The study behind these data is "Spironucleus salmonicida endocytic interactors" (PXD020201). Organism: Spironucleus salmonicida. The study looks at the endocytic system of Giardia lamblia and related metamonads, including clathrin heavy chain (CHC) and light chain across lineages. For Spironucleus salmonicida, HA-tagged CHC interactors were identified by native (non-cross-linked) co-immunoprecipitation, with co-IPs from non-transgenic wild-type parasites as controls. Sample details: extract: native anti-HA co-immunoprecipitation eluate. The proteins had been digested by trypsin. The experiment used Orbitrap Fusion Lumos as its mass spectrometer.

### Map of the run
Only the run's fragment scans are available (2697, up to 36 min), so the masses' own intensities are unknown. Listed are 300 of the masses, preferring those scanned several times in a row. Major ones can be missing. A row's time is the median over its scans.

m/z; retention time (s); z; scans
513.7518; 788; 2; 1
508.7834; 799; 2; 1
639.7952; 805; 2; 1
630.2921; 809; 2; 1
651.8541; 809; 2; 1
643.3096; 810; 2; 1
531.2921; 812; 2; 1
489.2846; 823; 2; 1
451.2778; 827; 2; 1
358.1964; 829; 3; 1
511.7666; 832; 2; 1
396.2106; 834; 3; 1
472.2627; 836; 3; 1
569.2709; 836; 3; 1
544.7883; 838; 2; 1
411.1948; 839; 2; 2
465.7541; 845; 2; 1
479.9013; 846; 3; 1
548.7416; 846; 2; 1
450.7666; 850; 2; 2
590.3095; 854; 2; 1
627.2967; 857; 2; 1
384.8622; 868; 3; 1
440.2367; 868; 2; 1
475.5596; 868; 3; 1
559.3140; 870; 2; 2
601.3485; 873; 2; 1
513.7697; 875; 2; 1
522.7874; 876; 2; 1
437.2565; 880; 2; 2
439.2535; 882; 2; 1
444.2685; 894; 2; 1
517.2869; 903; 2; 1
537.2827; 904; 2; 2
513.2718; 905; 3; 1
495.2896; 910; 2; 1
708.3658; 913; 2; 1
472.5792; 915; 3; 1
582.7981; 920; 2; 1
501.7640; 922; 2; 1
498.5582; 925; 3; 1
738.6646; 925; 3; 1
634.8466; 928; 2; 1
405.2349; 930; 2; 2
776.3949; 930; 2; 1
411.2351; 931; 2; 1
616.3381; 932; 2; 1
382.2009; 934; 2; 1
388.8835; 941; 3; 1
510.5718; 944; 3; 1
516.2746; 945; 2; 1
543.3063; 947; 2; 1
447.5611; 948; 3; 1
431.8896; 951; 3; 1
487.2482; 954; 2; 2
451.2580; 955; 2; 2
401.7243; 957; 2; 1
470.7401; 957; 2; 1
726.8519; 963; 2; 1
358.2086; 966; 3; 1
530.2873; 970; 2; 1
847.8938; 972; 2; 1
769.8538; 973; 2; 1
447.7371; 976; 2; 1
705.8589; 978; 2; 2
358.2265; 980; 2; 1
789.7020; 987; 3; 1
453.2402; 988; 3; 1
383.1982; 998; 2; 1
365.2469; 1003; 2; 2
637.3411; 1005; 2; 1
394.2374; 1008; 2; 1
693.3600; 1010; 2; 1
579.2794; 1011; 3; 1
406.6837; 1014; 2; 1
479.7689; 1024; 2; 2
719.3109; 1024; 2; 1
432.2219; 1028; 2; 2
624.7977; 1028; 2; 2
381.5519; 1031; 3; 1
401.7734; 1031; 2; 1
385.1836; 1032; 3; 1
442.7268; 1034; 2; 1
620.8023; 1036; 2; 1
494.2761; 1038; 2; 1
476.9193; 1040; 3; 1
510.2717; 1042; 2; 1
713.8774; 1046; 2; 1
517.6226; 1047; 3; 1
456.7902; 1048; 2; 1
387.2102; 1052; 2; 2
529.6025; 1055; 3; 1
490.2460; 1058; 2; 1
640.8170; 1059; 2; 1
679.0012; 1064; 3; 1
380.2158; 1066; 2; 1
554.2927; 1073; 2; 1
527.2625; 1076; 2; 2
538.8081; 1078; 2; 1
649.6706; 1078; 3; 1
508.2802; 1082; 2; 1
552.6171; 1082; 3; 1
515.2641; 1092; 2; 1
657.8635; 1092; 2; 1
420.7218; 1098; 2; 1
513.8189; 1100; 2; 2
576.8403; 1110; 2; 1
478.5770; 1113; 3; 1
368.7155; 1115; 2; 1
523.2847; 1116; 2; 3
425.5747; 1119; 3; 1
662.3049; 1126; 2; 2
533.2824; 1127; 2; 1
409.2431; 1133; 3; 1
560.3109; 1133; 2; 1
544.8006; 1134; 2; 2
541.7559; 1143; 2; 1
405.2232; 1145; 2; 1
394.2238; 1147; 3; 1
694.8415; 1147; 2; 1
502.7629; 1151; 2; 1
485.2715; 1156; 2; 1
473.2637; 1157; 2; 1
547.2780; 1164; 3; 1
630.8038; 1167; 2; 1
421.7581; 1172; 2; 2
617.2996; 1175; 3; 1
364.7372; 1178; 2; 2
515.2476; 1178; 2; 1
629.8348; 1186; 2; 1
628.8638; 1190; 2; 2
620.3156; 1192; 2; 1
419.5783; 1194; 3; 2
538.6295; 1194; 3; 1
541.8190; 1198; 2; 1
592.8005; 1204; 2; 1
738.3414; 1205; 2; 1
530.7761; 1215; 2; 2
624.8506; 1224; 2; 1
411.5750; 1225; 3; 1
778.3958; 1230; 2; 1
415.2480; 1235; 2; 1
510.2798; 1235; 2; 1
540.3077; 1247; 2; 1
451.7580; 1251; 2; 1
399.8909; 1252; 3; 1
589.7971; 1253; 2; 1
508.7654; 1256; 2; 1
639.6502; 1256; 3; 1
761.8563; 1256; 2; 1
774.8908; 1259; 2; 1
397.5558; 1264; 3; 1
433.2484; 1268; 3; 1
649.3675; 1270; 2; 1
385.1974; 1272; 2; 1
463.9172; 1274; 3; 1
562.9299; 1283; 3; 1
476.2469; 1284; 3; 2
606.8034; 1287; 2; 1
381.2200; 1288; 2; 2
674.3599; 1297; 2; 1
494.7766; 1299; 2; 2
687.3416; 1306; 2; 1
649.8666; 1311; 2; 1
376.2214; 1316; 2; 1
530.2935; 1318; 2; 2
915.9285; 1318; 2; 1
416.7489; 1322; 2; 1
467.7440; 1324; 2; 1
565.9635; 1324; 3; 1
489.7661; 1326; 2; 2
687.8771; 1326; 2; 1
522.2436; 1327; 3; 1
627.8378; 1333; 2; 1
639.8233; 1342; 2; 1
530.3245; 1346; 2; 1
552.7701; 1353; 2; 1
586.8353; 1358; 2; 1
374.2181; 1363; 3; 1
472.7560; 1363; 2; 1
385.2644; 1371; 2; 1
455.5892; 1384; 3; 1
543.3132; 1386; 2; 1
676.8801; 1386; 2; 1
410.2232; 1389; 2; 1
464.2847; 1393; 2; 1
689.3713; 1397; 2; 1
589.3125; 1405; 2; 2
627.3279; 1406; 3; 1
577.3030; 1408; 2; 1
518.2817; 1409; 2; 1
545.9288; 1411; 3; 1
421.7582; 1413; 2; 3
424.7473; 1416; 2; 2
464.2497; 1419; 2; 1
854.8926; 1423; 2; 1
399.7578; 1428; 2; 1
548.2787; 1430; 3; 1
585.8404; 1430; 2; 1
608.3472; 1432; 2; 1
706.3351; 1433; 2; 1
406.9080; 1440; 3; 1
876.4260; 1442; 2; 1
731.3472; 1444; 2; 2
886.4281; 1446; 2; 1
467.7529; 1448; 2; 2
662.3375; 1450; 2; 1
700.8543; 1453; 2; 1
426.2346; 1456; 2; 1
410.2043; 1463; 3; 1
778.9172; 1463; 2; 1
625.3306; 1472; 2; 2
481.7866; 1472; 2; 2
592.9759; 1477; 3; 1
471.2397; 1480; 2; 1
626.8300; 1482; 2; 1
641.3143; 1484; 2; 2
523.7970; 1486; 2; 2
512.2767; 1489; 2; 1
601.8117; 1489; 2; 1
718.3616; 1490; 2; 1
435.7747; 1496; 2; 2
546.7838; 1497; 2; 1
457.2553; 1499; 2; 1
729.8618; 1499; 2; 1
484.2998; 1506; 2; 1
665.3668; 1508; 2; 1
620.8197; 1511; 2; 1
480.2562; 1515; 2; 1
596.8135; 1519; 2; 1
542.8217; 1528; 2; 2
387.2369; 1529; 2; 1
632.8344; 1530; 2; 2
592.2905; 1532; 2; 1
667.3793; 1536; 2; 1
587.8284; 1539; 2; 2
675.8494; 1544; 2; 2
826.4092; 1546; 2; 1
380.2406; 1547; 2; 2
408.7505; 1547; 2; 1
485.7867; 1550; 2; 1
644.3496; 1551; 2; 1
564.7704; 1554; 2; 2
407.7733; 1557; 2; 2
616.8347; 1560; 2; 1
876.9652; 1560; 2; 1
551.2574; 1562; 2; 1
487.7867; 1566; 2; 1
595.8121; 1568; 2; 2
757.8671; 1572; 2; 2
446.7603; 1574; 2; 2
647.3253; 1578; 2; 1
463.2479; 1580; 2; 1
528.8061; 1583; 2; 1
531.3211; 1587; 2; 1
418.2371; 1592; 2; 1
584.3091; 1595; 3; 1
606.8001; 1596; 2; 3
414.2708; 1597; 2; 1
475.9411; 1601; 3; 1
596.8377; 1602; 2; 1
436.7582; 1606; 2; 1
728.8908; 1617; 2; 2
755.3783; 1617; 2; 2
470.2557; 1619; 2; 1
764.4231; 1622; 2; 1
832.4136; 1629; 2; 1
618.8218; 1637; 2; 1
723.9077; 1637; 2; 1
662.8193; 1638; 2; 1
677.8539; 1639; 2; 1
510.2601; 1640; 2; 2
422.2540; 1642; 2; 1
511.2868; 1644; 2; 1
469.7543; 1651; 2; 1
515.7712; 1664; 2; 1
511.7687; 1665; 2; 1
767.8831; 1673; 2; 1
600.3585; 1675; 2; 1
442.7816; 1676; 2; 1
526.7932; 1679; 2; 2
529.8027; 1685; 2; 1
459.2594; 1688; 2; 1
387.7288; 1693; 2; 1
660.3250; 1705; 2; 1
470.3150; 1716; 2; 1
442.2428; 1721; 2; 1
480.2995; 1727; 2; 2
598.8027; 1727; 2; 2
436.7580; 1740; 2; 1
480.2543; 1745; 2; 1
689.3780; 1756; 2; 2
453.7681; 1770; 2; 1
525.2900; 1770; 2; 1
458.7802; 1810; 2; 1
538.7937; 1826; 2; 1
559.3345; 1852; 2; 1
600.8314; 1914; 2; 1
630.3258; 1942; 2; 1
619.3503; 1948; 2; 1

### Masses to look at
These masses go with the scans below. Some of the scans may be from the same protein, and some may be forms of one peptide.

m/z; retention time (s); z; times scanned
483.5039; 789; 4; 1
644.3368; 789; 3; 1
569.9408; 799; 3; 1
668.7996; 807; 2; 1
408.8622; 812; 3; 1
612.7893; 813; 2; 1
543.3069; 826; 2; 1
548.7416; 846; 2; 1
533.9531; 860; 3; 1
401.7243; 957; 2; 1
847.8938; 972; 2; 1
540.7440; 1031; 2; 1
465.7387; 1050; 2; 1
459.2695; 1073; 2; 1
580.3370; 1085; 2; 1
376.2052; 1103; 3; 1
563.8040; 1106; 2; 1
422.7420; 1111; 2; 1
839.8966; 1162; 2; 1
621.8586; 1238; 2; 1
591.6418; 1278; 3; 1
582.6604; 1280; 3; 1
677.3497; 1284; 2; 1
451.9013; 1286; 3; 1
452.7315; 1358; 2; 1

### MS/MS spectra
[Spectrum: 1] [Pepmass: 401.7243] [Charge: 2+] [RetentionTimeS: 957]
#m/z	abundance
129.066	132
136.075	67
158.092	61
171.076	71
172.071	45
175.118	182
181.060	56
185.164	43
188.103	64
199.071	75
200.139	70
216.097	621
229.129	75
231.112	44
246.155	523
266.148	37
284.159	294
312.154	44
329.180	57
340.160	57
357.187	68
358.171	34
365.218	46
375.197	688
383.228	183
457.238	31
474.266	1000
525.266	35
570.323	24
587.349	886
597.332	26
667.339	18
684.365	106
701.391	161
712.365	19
Peak identities: y1 = 175.118; y2 = 246.155; y3 = 375.197; y4 = 474.266; y5 = 587.349; y6 = 701.391; b2 = 216.097; b3 = 329.180; y1-NH3 = 158.092; y2-NH3 = 229.129; y3-H2O = 357.187; y3-NH3 = 358.171; y4-NH3 = 457.238; y5-NH3 = 570.323; y6-NH3 = 684.365; b2-NH3 = 199.071; b3-NH3 = 312.154; a2 = 188.103
Putative peptide: TNIVEAR - 95%

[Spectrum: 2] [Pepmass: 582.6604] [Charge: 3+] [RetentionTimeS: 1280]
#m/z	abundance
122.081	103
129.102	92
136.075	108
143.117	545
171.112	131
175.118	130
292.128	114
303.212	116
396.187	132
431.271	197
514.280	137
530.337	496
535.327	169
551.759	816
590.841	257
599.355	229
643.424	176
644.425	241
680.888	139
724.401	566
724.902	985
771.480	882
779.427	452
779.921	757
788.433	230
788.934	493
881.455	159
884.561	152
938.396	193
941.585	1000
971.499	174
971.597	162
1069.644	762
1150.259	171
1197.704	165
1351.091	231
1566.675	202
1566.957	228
Peak identities: y1 = 175.118; y2 = 303.212; y3 = 431.271; y4 = 530.337; y5 = 643.424; y6 = 771.480; y7 = 884.561; y8 = 941.585; y9 = 1069.644; y9^2 = 535.327; y10 = 1197.704; y10^2 = 599.355; y11^2 = 680.888; y12^2 = 724.401; y13^2 = 788.433; b2 = 171.112; y10-NH3^2 = 590.841; y13-H2O^2 = 779.427; y13-NH3^2 = 779.921; a2 = 143.117; int(YQ) = 292.128; immonium Y = 136.075; y12^2+i = 724.902
Putative peptide: AVQSYQQGIQIVQKR - 99%

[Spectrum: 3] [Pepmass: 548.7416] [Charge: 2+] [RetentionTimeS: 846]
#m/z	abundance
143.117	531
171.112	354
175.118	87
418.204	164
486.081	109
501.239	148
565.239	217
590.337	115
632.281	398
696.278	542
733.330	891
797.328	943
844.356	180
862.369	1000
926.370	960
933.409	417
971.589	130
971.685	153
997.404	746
Peak identities: y1 = 175.118; y3 = 418.204; y4 = 565.239; y5 = 696.278; y6 = 797.328; y7 = 926.370; y8 = 997.404; b2 = 171.112; y4-CH4SO = 501.239; y5-CH4SO = 632.281; y6-CH4SO = 733.330; y7-CH4SO = 862.369; y8-CH4SO = 933.409; a2 = 143.117
Putative peptide: VAETMM[Oxidation]NER - 98%

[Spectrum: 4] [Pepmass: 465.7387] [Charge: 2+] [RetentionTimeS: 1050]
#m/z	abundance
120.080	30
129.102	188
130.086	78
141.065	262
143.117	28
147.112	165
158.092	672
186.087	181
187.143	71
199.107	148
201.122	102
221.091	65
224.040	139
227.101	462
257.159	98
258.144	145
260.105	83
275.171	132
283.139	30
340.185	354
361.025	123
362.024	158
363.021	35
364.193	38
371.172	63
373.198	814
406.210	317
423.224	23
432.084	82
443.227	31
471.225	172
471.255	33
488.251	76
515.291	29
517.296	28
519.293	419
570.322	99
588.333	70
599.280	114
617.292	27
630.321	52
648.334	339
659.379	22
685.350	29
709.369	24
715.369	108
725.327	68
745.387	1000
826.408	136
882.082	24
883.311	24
Peak identities: y1 = 147.112; y2 = 275.171; y3 = 406.210; y4 = 519.293; y5 = 648.334; y6 = 745.387; y6^2 = 373.198; b2 = 186.087; b3 = 283.139; y1-H2O = 129.102; y1-NH3 = 130.086; y2-H2O = 257.159; y2-NH3 = 258.144; y5-H2O = 630.321; y6-H2O^2 = 364.193; a2 = 158.092; int(PE-CO) = 199.107; int(PE) = 227.101; int(MQ) = 260.105; int(PEI) = 340.185; int(PEIM) = 471.225; int(PEIMQ) = 599.280
Putative peptide: NAPEIMQK - 99%

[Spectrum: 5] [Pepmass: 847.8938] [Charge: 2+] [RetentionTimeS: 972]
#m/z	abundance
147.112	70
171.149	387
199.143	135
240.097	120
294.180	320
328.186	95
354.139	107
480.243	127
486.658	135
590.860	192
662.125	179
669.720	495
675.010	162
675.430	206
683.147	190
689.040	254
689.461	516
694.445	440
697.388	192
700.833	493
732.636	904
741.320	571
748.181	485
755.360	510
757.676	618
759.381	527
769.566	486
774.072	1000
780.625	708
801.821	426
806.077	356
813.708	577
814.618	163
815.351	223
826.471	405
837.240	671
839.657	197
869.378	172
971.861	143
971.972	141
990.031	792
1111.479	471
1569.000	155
Peak identities: y1 = 147.112; y2 = 294.180; y4 = 480.243; y6 = 741.320; y7 = 869.378; y9 = 1111.479; b2 = 199.143; b3 = 328.186; a2 = 171.149
Putative peptide: VVEQQNQQNM[Oxidation]DAFK - 99%

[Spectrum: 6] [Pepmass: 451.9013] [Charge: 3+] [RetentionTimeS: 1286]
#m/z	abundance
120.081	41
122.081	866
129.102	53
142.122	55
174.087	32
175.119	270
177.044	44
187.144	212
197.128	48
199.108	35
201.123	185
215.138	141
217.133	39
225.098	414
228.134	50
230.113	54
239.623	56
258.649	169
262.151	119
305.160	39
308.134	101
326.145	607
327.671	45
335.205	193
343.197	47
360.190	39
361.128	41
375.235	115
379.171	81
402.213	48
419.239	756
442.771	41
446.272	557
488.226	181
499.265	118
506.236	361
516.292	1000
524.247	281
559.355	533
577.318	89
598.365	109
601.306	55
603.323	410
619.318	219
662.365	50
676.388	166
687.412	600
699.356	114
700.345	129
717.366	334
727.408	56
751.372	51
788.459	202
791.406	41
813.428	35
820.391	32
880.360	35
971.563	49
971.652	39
Peak identities: y1 = 175.119; y3 = 419.239; y4 = 516.292; y4^2 = 258.649; y5 = 603.323; y6 = 717.366; b2 = 225.098; b3 = 326.145; b5 = 524.247; b7 = 751.372; y2-NH3 = 305.160; y3-NH3 = 402.213; y4-NH3 = 499.265; y6-H2O = 699.356; y6-NH3 = 700.345; y7-NH3 = 813.428; b3-H2O = 308.134; b5-H2O = 506.236; b6-H2O = 619.318; b8-H2O = 820.391; int(TI-CO) = 187.144; int(TI-H2O) = 197.128; int(TP) = 199.108; int(TI) = 215.138; int(IN) = 228.134; immonium F = 120.081
Putative peptide: SHTPTINSPPFR - 99%

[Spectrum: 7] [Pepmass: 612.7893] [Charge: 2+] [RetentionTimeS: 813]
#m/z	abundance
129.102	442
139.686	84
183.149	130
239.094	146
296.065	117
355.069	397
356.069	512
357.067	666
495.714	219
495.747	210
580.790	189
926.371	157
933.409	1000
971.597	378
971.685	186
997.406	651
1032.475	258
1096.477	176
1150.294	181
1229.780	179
Peak identities: y7 = 926.371; y8 = 997.406; y9 = 1096.477; y8-CH4SO = 933.409; y9-CH4SO = 1032.475; precursor-CH4SO^2 = 580.790
Putative peptide: KVAETM[Oxidation]MNER - 60%; KVAETMM[Oxidation]NER - 30%

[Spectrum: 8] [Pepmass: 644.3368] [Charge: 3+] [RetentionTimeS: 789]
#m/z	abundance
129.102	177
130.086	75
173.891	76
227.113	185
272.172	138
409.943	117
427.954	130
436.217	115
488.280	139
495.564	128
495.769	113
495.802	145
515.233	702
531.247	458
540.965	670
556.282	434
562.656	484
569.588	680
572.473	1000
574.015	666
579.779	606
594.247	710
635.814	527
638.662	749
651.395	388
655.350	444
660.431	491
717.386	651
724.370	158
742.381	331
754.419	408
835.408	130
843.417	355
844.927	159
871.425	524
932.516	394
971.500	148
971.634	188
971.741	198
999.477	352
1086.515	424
Peak identities: y4 = 488.280; y6 = 717.386; y8 = 932.516; b5 = 556.282; b6 = 655.350; b7 = 742.381; b8 = 871.425; b8^2 = 436.217; b9 = 999.477; b10 = 1086.515; b15^2 = 843.417; y1-H2O = 129.102; y1-NH3 = 130.086; b2-NH3 = 227.113; b7-H2O = 724.370; precursor-NH3^3 = 638.662
Putative peptide: SRPTNVSEQSKTQNQVK - 99%

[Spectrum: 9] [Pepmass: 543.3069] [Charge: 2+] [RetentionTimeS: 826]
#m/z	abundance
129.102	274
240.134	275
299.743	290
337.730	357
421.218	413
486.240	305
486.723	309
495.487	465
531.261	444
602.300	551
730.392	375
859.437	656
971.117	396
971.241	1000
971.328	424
Peak identities: y4 = 531.261; y5 = 602.300; y6 = 730.392; y7 = 859.437; y7-H2O^2 = 421.218
Putative peptide: LLEKANQNR - 99%

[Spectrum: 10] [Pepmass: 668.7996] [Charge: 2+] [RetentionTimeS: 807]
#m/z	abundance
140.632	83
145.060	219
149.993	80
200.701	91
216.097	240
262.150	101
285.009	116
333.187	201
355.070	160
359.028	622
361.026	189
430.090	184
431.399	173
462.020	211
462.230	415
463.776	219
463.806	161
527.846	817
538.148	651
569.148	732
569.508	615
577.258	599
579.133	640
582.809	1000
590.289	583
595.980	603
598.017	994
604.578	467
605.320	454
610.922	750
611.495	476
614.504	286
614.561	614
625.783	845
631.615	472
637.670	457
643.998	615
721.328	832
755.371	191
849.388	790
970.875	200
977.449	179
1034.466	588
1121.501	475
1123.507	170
Peak identities: y2 = 262.150; y3 = 333.187; y4 = 462.230; y5 = 590.289; y6 = 721.328; y7 = 849.388; y8 = 977.449; y9 = 1034.466; y10 = 1121.501; b2 = 145.060; b3 = 216.097
Putative peptide: SGASGQQMQEASR - 99%

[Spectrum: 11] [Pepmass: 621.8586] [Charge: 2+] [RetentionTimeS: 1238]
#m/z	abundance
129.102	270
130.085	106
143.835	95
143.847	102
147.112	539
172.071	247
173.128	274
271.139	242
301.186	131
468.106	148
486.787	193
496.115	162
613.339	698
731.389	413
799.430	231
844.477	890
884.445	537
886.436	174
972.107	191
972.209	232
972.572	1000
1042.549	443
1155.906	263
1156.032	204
Peak identities: y1 = 147.112; y6 = 731.389; y7 = 844.477; y8 = 972.572; y8^2 = 486.787; b2 = 172.071; b3 = 271.139; b8 = 884.445; y1-H2O = 129.102; y1-NH3 = 130.085; precursor-NH3^2 = 613.339
Putative peptide: NGVKINEELVK - 99%

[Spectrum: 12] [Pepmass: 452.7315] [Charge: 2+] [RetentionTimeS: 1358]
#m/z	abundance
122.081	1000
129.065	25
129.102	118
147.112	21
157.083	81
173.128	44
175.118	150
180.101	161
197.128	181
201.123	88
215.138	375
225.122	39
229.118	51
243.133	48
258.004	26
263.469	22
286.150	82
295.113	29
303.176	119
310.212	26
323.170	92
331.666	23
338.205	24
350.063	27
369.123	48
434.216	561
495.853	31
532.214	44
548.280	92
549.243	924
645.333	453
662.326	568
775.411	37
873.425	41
Peak identities: y1 = 175.118; y2 = 303.176; y3 = 434.216; y4 = 549.243; y5 = 662.326; y5^2 = 331.666; y6 = 775.411; b2 = 243.133; y2-NH3 = 286.150; y4-NH3 = 532.214; b2-H2O = 225.122; b3-H2O = 338.205; a2 = 215.138; int(LD-CO) = 201.123; int(LD) = 229.118
Putative peptide: ELLDMQR - 99%

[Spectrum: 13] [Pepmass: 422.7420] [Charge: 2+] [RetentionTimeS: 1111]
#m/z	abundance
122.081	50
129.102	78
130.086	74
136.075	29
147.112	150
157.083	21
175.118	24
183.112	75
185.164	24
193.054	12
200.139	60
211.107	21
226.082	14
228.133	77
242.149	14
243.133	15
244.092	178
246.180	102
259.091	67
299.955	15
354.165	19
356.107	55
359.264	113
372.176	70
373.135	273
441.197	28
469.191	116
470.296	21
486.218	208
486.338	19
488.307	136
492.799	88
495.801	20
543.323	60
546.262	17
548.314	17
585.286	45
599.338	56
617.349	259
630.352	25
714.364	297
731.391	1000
Relative to scan 11, the neutral mass is about 398.23 Da lighter. Recurring here: scan 11's y1 and y6. Moved by the same mass: scan 11's b8 to 486.218 (b4 here).
Peak identities: y1 = 147.112; y2 = 246.180; y3 = 359.264; y4 = 488.307; y5 = 617.349; y6 = 731.391; b2 = 228.133; b4 = 486.218; y1-H2O = 129.102; y1-NH3 = 130.086; y4-H2O = 470.296; y5-H2O = 599.338; y6-NH3 = 714.364; b2-NH3 = 211.107; b4-NH3 = 469.191; a2 = 200.139; int(NE-H2O) = 226.082; int(EL) = 243.133; int(NE) = 244.092; int(EE) = 259.091; int(EEL-H2O) = 354.165; int(EEL) = 372.176; int(NEE) = 373.135
Putative peptide: INEELVK - 95%

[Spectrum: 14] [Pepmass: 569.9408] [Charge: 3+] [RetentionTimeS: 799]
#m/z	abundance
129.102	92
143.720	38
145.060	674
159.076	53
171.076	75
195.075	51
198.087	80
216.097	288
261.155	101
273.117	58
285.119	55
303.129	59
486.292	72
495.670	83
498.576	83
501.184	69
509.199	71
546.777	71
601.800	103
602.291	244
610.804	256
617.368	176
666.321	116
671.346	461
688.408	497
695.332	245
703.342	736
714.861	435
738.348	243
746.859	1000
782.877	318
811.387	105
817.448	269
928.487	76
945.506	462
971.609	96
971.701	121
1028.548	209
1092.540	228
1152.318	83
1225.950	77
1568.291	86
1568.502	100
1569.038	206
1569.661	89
Against scan 10, the neutral mass is about 371.22 Da heavier. The peaks in common include that scan's b2 and b3. Shifted by that mass: that scan's y6 to 1092.540 (y9 here).
Peak identities: y2 = 261.155; y5 = 617.368; y6 = 688.408; y7 = 817.448; y8 = 945.506; y9 = 1092.540; y9^2 = 546.777; y10^2 = 610.804; y12^2 = 703.342; y13^2 = 746.859; b2 = 145.060; b3 = 216.097; b4 = 303.129; y1-H2O = 129.102; y8-NH3 = 928.487; y9-CH4SO = 1028.548; y10-H2O^2 = 601.800; y10-NH3^2 = 602.291; y11-NH3^2 = 666.321; y12-CH4SO^2 = 671.346; y13-CH4SO^2 = 714.861; y13-NH3^2 = 738.348; b3-H2O = 198.087; b4-H2O = 285.119; int(AS) = 159.076; int(SGQ) = 273.117
Putative peptide: SGASGQQM[Oxidation]QEASRINK - 99%

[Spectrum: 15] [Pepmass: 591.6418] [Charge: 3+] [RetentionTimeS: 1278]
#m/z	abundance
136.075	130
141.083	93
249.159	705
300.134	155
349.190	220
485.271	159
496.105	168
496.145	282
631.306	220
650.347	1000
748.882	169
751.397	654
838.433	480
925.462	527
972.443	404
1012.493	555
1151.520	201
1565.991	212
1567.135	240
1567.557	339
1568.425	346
Peak identities: y3 = 349.190; y6 = 650.347; y7 = 751.397; y8 = 838.433; y9 = 925.462; y10 = 1012.493; y14^2 = 748.882; a2 = 249.159; int(KDLQ) = 485.271; immonium Y = 136.075
Putative peptide: YIKDLQSSSTSTIMAK - 90%

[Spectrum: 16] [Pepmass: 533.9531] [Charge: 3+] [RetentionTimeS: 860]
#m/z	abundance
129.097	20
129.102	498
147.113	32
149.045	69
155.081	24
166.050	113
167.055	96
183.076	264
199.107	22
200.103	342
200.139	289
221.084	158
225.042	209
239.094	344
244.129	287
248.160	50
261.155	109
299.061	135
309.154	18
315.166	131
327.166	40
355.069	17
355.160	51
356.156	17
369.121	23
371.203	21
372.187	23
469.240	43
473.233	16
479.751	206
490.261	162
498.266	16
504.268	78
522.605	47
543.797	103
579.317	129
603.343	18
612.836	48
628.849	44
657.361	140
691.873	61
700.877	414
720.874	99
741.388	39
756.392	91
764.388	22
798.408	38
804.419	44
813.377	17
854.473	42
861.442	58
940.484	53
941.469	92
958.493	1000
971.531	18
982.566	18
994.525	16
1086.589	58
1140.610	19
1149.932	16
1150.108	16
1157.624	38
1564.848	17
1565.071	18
Peak identities: y1 = 147.113; y2 = 261.155; y4 = 490.261; y5 = 603.343; y7 = 804.419; y8 = 861.442; y9 = 958.493; y9^2 = 479.751; y10 = 1086.589; y10^2 = 543.797; y11 = 1157.624; y11^2 = 579.317; y12^2 = 628.849; y13^2 = 657.361; y14^2 = 700.877; b2 = 200.103; y1-H2O = 129.102; y2-NH3 = 244.129; y3-H2O = 371.203; y3-NH3 = 372.187; y4-NH3 = 473.233; y9-H2O = 940.484; y9-NH3 = 941.469; y14-H2O^2 = 691.873; y15-NH3^2 = 756.392; b2-NH3 = 183.076; int(PG) = 155.081; int(AK) = 200.139; int(SNI) = 315.166; int(PGSN) = 356.156; int(PGSNI) = 469.240
Putative peptide: AQSGVAKPGSNITQNK - 99%

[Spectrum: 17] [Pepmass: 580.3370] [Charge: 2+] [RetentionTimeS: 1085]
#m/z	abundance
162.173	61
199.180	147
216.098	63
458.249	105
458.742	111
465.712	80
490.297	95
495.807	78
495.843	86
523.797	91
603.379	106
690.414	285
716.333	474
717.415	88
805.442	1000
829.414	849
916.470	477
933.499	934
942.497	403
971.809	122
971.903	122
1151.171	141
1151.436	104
Peak identities: y5 = 490.297; y6 = 603.379; y7 = 690.414; y8 = 805.442; y9 = 933.499; y10^2 = 523.797; y9-NH3 = 916.470; y9-H2O^2 = 458.249; y9-NH3^2 = 458.742; a2 = 199.180
Putative peptide: LLQDSLGGKTK - 99%

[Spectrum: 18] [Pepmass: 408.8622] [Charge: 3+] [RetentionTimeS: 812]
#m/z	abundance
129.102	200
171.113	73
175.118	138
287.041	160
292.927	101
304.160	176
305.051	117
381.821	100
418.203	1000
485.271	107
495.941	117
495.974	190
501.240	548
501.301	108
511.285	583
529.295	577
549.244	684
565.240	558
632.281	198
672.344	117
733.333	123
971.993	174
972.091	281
Relative to scan 3, this peptide measures about 128.10 Da heavier. Shared peaks include that scan's y1, y3 and y4.
Peak identities: y1 = 175.118; y2 = 304.160; y3 = 418.203; y4 = 565.240; b5 = 529.295; y4-CH4SO = 501.240; y5-CH4SO = 632.281; b5-H2O = 511.285; a5 = 501.301; int(VA) = 171.113
Putative peptide: KVAETMM[Oxidation]NER - 65%; KVAETM[Oxidation]MNER - 30%

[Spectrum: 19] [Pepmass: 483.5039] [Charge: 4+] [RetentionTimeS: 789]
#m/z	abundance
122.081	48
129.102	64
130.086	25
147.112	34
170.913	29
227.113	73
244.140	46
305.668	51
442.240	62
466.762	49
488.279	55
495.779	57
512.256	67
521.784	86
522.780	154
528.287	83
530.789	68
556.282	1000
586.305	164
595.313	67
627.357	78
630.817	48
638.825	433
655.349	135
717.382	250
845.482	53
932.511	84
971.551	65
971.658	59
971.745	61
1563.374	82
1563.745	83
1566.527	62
The same neutral mass as scan 8, at another charge and at about the same time. Shared peaks include that scan's b5, b6, y4, y6 and y8.
Peak identities: y1 = 147.112; y4 = 488.279; y6 = 717.382; y7 = 845.482; y8 = 932.511; y8^2 = 466.762; y9^2 = 530.789; y10^2 = 595.313; y11^2 = 638.825; b2 = 244.140; b4 = 442.240; b5 = 556.282; b6 = 655.349; y1-H2O = 129.102; y1-NH3 = 130.086; y9-H2O^2 = 521.784; y10-H2O^2 = 586.305; b2-NH3 = 227.113; a5 = 528.287; a6 = 627.357
Putative peptide: SRPTNVSEQSKTQNQVK - 99%

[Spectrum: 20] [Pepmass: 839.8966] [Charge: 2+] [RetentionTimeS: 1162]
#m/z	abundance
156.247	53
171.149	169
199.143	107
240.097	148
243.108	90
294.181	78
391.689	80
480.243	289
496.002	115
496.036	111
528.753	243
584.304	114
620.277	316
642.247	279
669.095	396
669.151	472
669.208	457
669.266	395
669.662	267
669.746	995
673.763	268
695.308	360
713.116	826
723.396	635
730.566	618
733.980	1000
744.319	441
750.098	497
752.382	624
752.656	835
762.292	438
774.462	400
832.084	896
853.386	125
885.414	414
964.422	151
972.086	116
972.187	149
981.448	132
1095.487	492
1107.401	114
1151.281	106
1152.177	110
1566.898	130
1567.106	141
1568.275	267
Compared with scan 5, the neutral mass is about 15.99 Da lighter. Recurring here: that scan's b2, y2 and y4. Moved by the same mass: that scan's y7 to 853.386, y9 to 1095.487.
Peak identities: y2 = 294.181; y4 = 480.243; y7 = 853.386; y8 = 981.448; y9 = 1095.487; b2 = 199.143; b5 = 584.304; y8-NH3 = 964.422; a2 = 171.149
Putative peptide: VVEQQNQQNMDAFK - 90%

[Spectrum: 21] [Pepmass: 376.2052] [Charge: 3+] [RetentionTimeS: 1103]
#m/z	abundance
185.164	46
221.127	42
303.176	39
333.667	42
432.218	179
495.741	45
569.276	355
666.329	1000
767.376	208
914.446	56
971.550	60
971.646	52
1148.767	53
Peak identities: y2 = 303.176; y3 = 432.218; y4 = 569.276; y5 = 666.329; y5^2 = 333.667; y6 = 767.376; y7 = 914.446; a2 = 185.164
Putative peptide: VIFTPHEQR - 99%

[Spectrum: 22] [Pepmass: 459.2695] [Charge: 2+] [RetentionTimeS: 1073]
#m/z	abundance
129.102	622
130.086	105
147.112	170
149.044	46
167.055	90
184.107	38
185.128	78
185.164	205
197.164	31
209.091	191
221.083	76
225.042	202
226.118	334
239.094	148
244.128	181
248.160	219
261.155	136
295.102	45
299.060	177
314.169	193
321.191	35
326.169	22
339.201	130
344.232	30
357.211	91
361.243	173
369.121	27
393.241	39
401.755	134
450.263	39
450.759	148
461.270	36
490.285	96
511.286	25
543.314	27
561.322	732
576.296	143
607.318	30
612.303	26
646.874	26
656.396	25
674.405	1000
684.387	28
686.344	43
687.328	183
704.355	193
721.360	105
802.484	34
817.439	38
Peak identities: y1 = 147.112; y2 = 248.160; y3 = 361.243; y4 = 490.285; y5 = 561.322; y6 = 674.405; y7^2 = 401.755; b2 = 244.128; b3 = 357.211; y1-H2O = 129.102; y1-NH3 = 130.086; y5-H2O = 543.314; y6-H2O = 656.396; y7-NH3^2 = 393.241; b2-H2O = 226.118; b3-H2O = 339.201; precursor-H2O^2 = 450.263; int(LA) = 185.128; int(LAE) = 314.169
Putative peptide: DKLAELTK - 99%
Likely interfering peptide: VLQDSLGGK, charge 2, m/z 458.76; its peaks: y3 = 261.155; y5 = 461.270; y6 = 576.296; y7 = 704.355; y8 = 817.439

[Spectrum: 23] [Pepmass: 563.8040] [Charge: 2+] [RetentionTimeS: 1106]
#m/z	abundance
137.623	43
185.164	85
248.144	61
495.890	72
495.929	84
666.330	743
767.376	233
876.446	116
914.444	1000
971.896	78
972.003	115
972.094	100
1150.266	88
Same neutral mass as scan 21, in a different charge state and at about the same time. The peaks in common include scan 21's y5, y6 and y7.
Peak identities: y5 = 666.330; y6 = 767.376; y7 = 914.444; a2 = 185.164
Putative peptide: VIFTPHEQR - 90%

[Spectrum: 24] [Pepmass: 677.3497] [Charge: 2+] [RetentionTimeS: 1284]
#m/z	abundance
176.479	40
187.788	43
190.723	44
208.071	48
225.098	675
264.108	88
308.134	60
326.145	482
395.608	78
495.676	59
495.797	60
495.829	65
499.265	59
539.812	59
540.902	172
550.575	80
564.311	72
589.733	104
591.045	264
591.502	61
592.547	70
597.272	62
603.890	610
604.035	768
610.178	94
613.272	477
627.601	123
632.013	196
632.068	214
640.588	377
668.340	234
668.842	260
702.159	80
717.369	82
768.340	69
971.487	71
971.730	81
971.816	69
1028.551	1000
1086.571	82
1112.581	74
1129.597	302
The same neutral mass as scan 6, in a different charge state and at about the same time. Recurring here: that scan's b2, b3 and y6.
Peak identities: y6 = 717.369; y9 = 1028.551; y10 = 1129.597; b2 = 225.098; b3 = 326.145; y4-NH3 = 499.265; b3-H2O = 308.134; precursor-H2O^2 = 668.340; precursor-H2O^2+i = 668.842
Putative peptide: SHTPTINSPPFR - 90%

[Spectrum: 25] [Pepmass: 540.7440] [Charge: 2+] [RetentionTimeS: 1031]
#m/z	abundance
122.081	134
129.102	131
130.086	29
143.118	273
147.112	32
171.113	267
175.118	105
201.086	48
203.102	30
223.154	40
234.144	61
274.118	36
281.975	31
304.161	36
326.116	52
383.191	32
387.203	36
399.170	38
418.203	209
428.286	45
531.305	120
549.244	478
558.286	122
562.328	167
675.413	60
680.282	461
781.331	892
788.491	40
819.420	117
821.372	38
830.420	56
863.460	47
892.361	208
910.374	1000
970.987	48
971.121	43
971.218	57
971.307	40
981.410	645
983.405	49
Relative to scan 3, this peptide measures about 16.00 Da lighter. Shared peaks include scan 3's b2, y1 and y3. Moved by the same mass: scan 3's y4 to 549.244, y5 to 680.282, y6 to 781.331, y7 to 910.374, y8 to 981.410.
Peak identities: y1 = 175.118; y2 = 304.161; y3 = 418.203; y4 = 549.244; y5 = 680.282; y6 = 781.331; y7 = 910.374; y8 = 981.410; b2 = 171.113; y7-H2O = 892.361; b4-H2O = 383.191; a2 = 143.118; int(AE) = 201.086
Putative peptide: VAETMMNER - 99%

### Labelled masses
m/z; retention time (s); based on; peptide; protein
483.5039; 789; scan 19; SRPTNVSEQSKTQNQVK; Kinesin-like protein (V6LQY3)
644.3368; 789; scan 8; SRPTNVSEQSKTQNQVK; Kinesin-like protein (V6LQY3)
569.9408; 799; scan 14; SGASGQQM[Oxidation]QEASRINK; Kinesin-like protein (V6LQY3)
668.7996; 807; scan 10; SGASGQQMQEASR; Kinesin-like protein (V6LQY3)
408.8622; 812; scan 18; KVAETMM[Oxidation]NER (site uncertain); Kinesin-like protein (V6LQY3)
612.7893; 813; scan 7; KVAETM[Oxidation]MNER (site uncertain); Kinesin-like protein (V6LQY3)
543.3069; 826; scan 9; LLEKANQNR; Kinesin-like protein (V6LQY3)
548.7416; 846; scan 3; VAETMM[Oxidation]NER; Kinesin-like protein (V6LQY3)
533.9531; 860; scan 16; AQSGVAKPGSNITQNK; Kinesin-like protein (V6LQY3)
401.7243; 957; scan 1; TNIVEAR; Kinesin-like protein (V6LQY3)
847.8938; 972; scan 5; VVEQQNQQNM[Oxidation]DAFK; Kinesin-like protein (V6LQY3)
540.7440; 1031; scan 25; VAETMMNER; Kinesin-like protein (V6LQY3)
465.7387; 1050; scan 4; NAPEIMQK; Kinesin-like protein (V6LQY3)
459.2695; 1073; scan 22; DKLAELTK; Kinesin-like protein (V6LQY3)
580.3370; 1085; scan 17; LLQDSLGGKTK; Kinesin-like protein (V6LQY3)
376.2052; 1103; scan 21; VIFTPHEQR; Kinesin-like protein (V6LQY3)
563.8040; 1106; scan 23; VIFTPHEQR; Kinesin-like protein (V6LQY3)
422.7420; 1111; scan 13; INEELVK; Kinesin-like protein (V6LQY3)
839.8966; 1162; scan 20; VVEQQNQQNMDAFK; Kinesin-like protein (V6LQY3)
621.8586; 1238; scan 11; NGVKINEELVK; Kinesin-like protein (V6LQY3)
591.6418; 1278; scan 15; YIKDLQSSSTSTIMAK; Kinesin-like protein (V6LQY3)
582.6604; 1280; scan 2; AVQSYQQGIQIVQKR; Kinesin-like protein (V6LQY3)
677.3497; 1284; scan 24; SHTPTINSPPFR; Kinesin-like protein (V6LQY3)
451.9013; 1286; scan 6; SHTPTINSPPFR; Kinesin-like protein (V6LQY3)
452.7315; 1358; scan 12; ELLDMQR; Kinesin-like protein (V6LQY3)

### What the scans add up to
- Scans 1, 2, 3, 4, 5, 6, 7, 8, 9, 10, 11, 12, 13, 14, 15, 16, 17, 18, 19, 20, 21, 22, 23, 24 and 25: 19 peptides of Kinesin-like protein (SS50377_14110, V6LQY3). These scans cover residues 17-33, 38-44, 157-172, 192-210, 259-274, 303-313, 345-352, 371-377, 465-478, 506-520, 698-706, 716-723, 746-756, 804-819 and 886-897 of its 916 residues.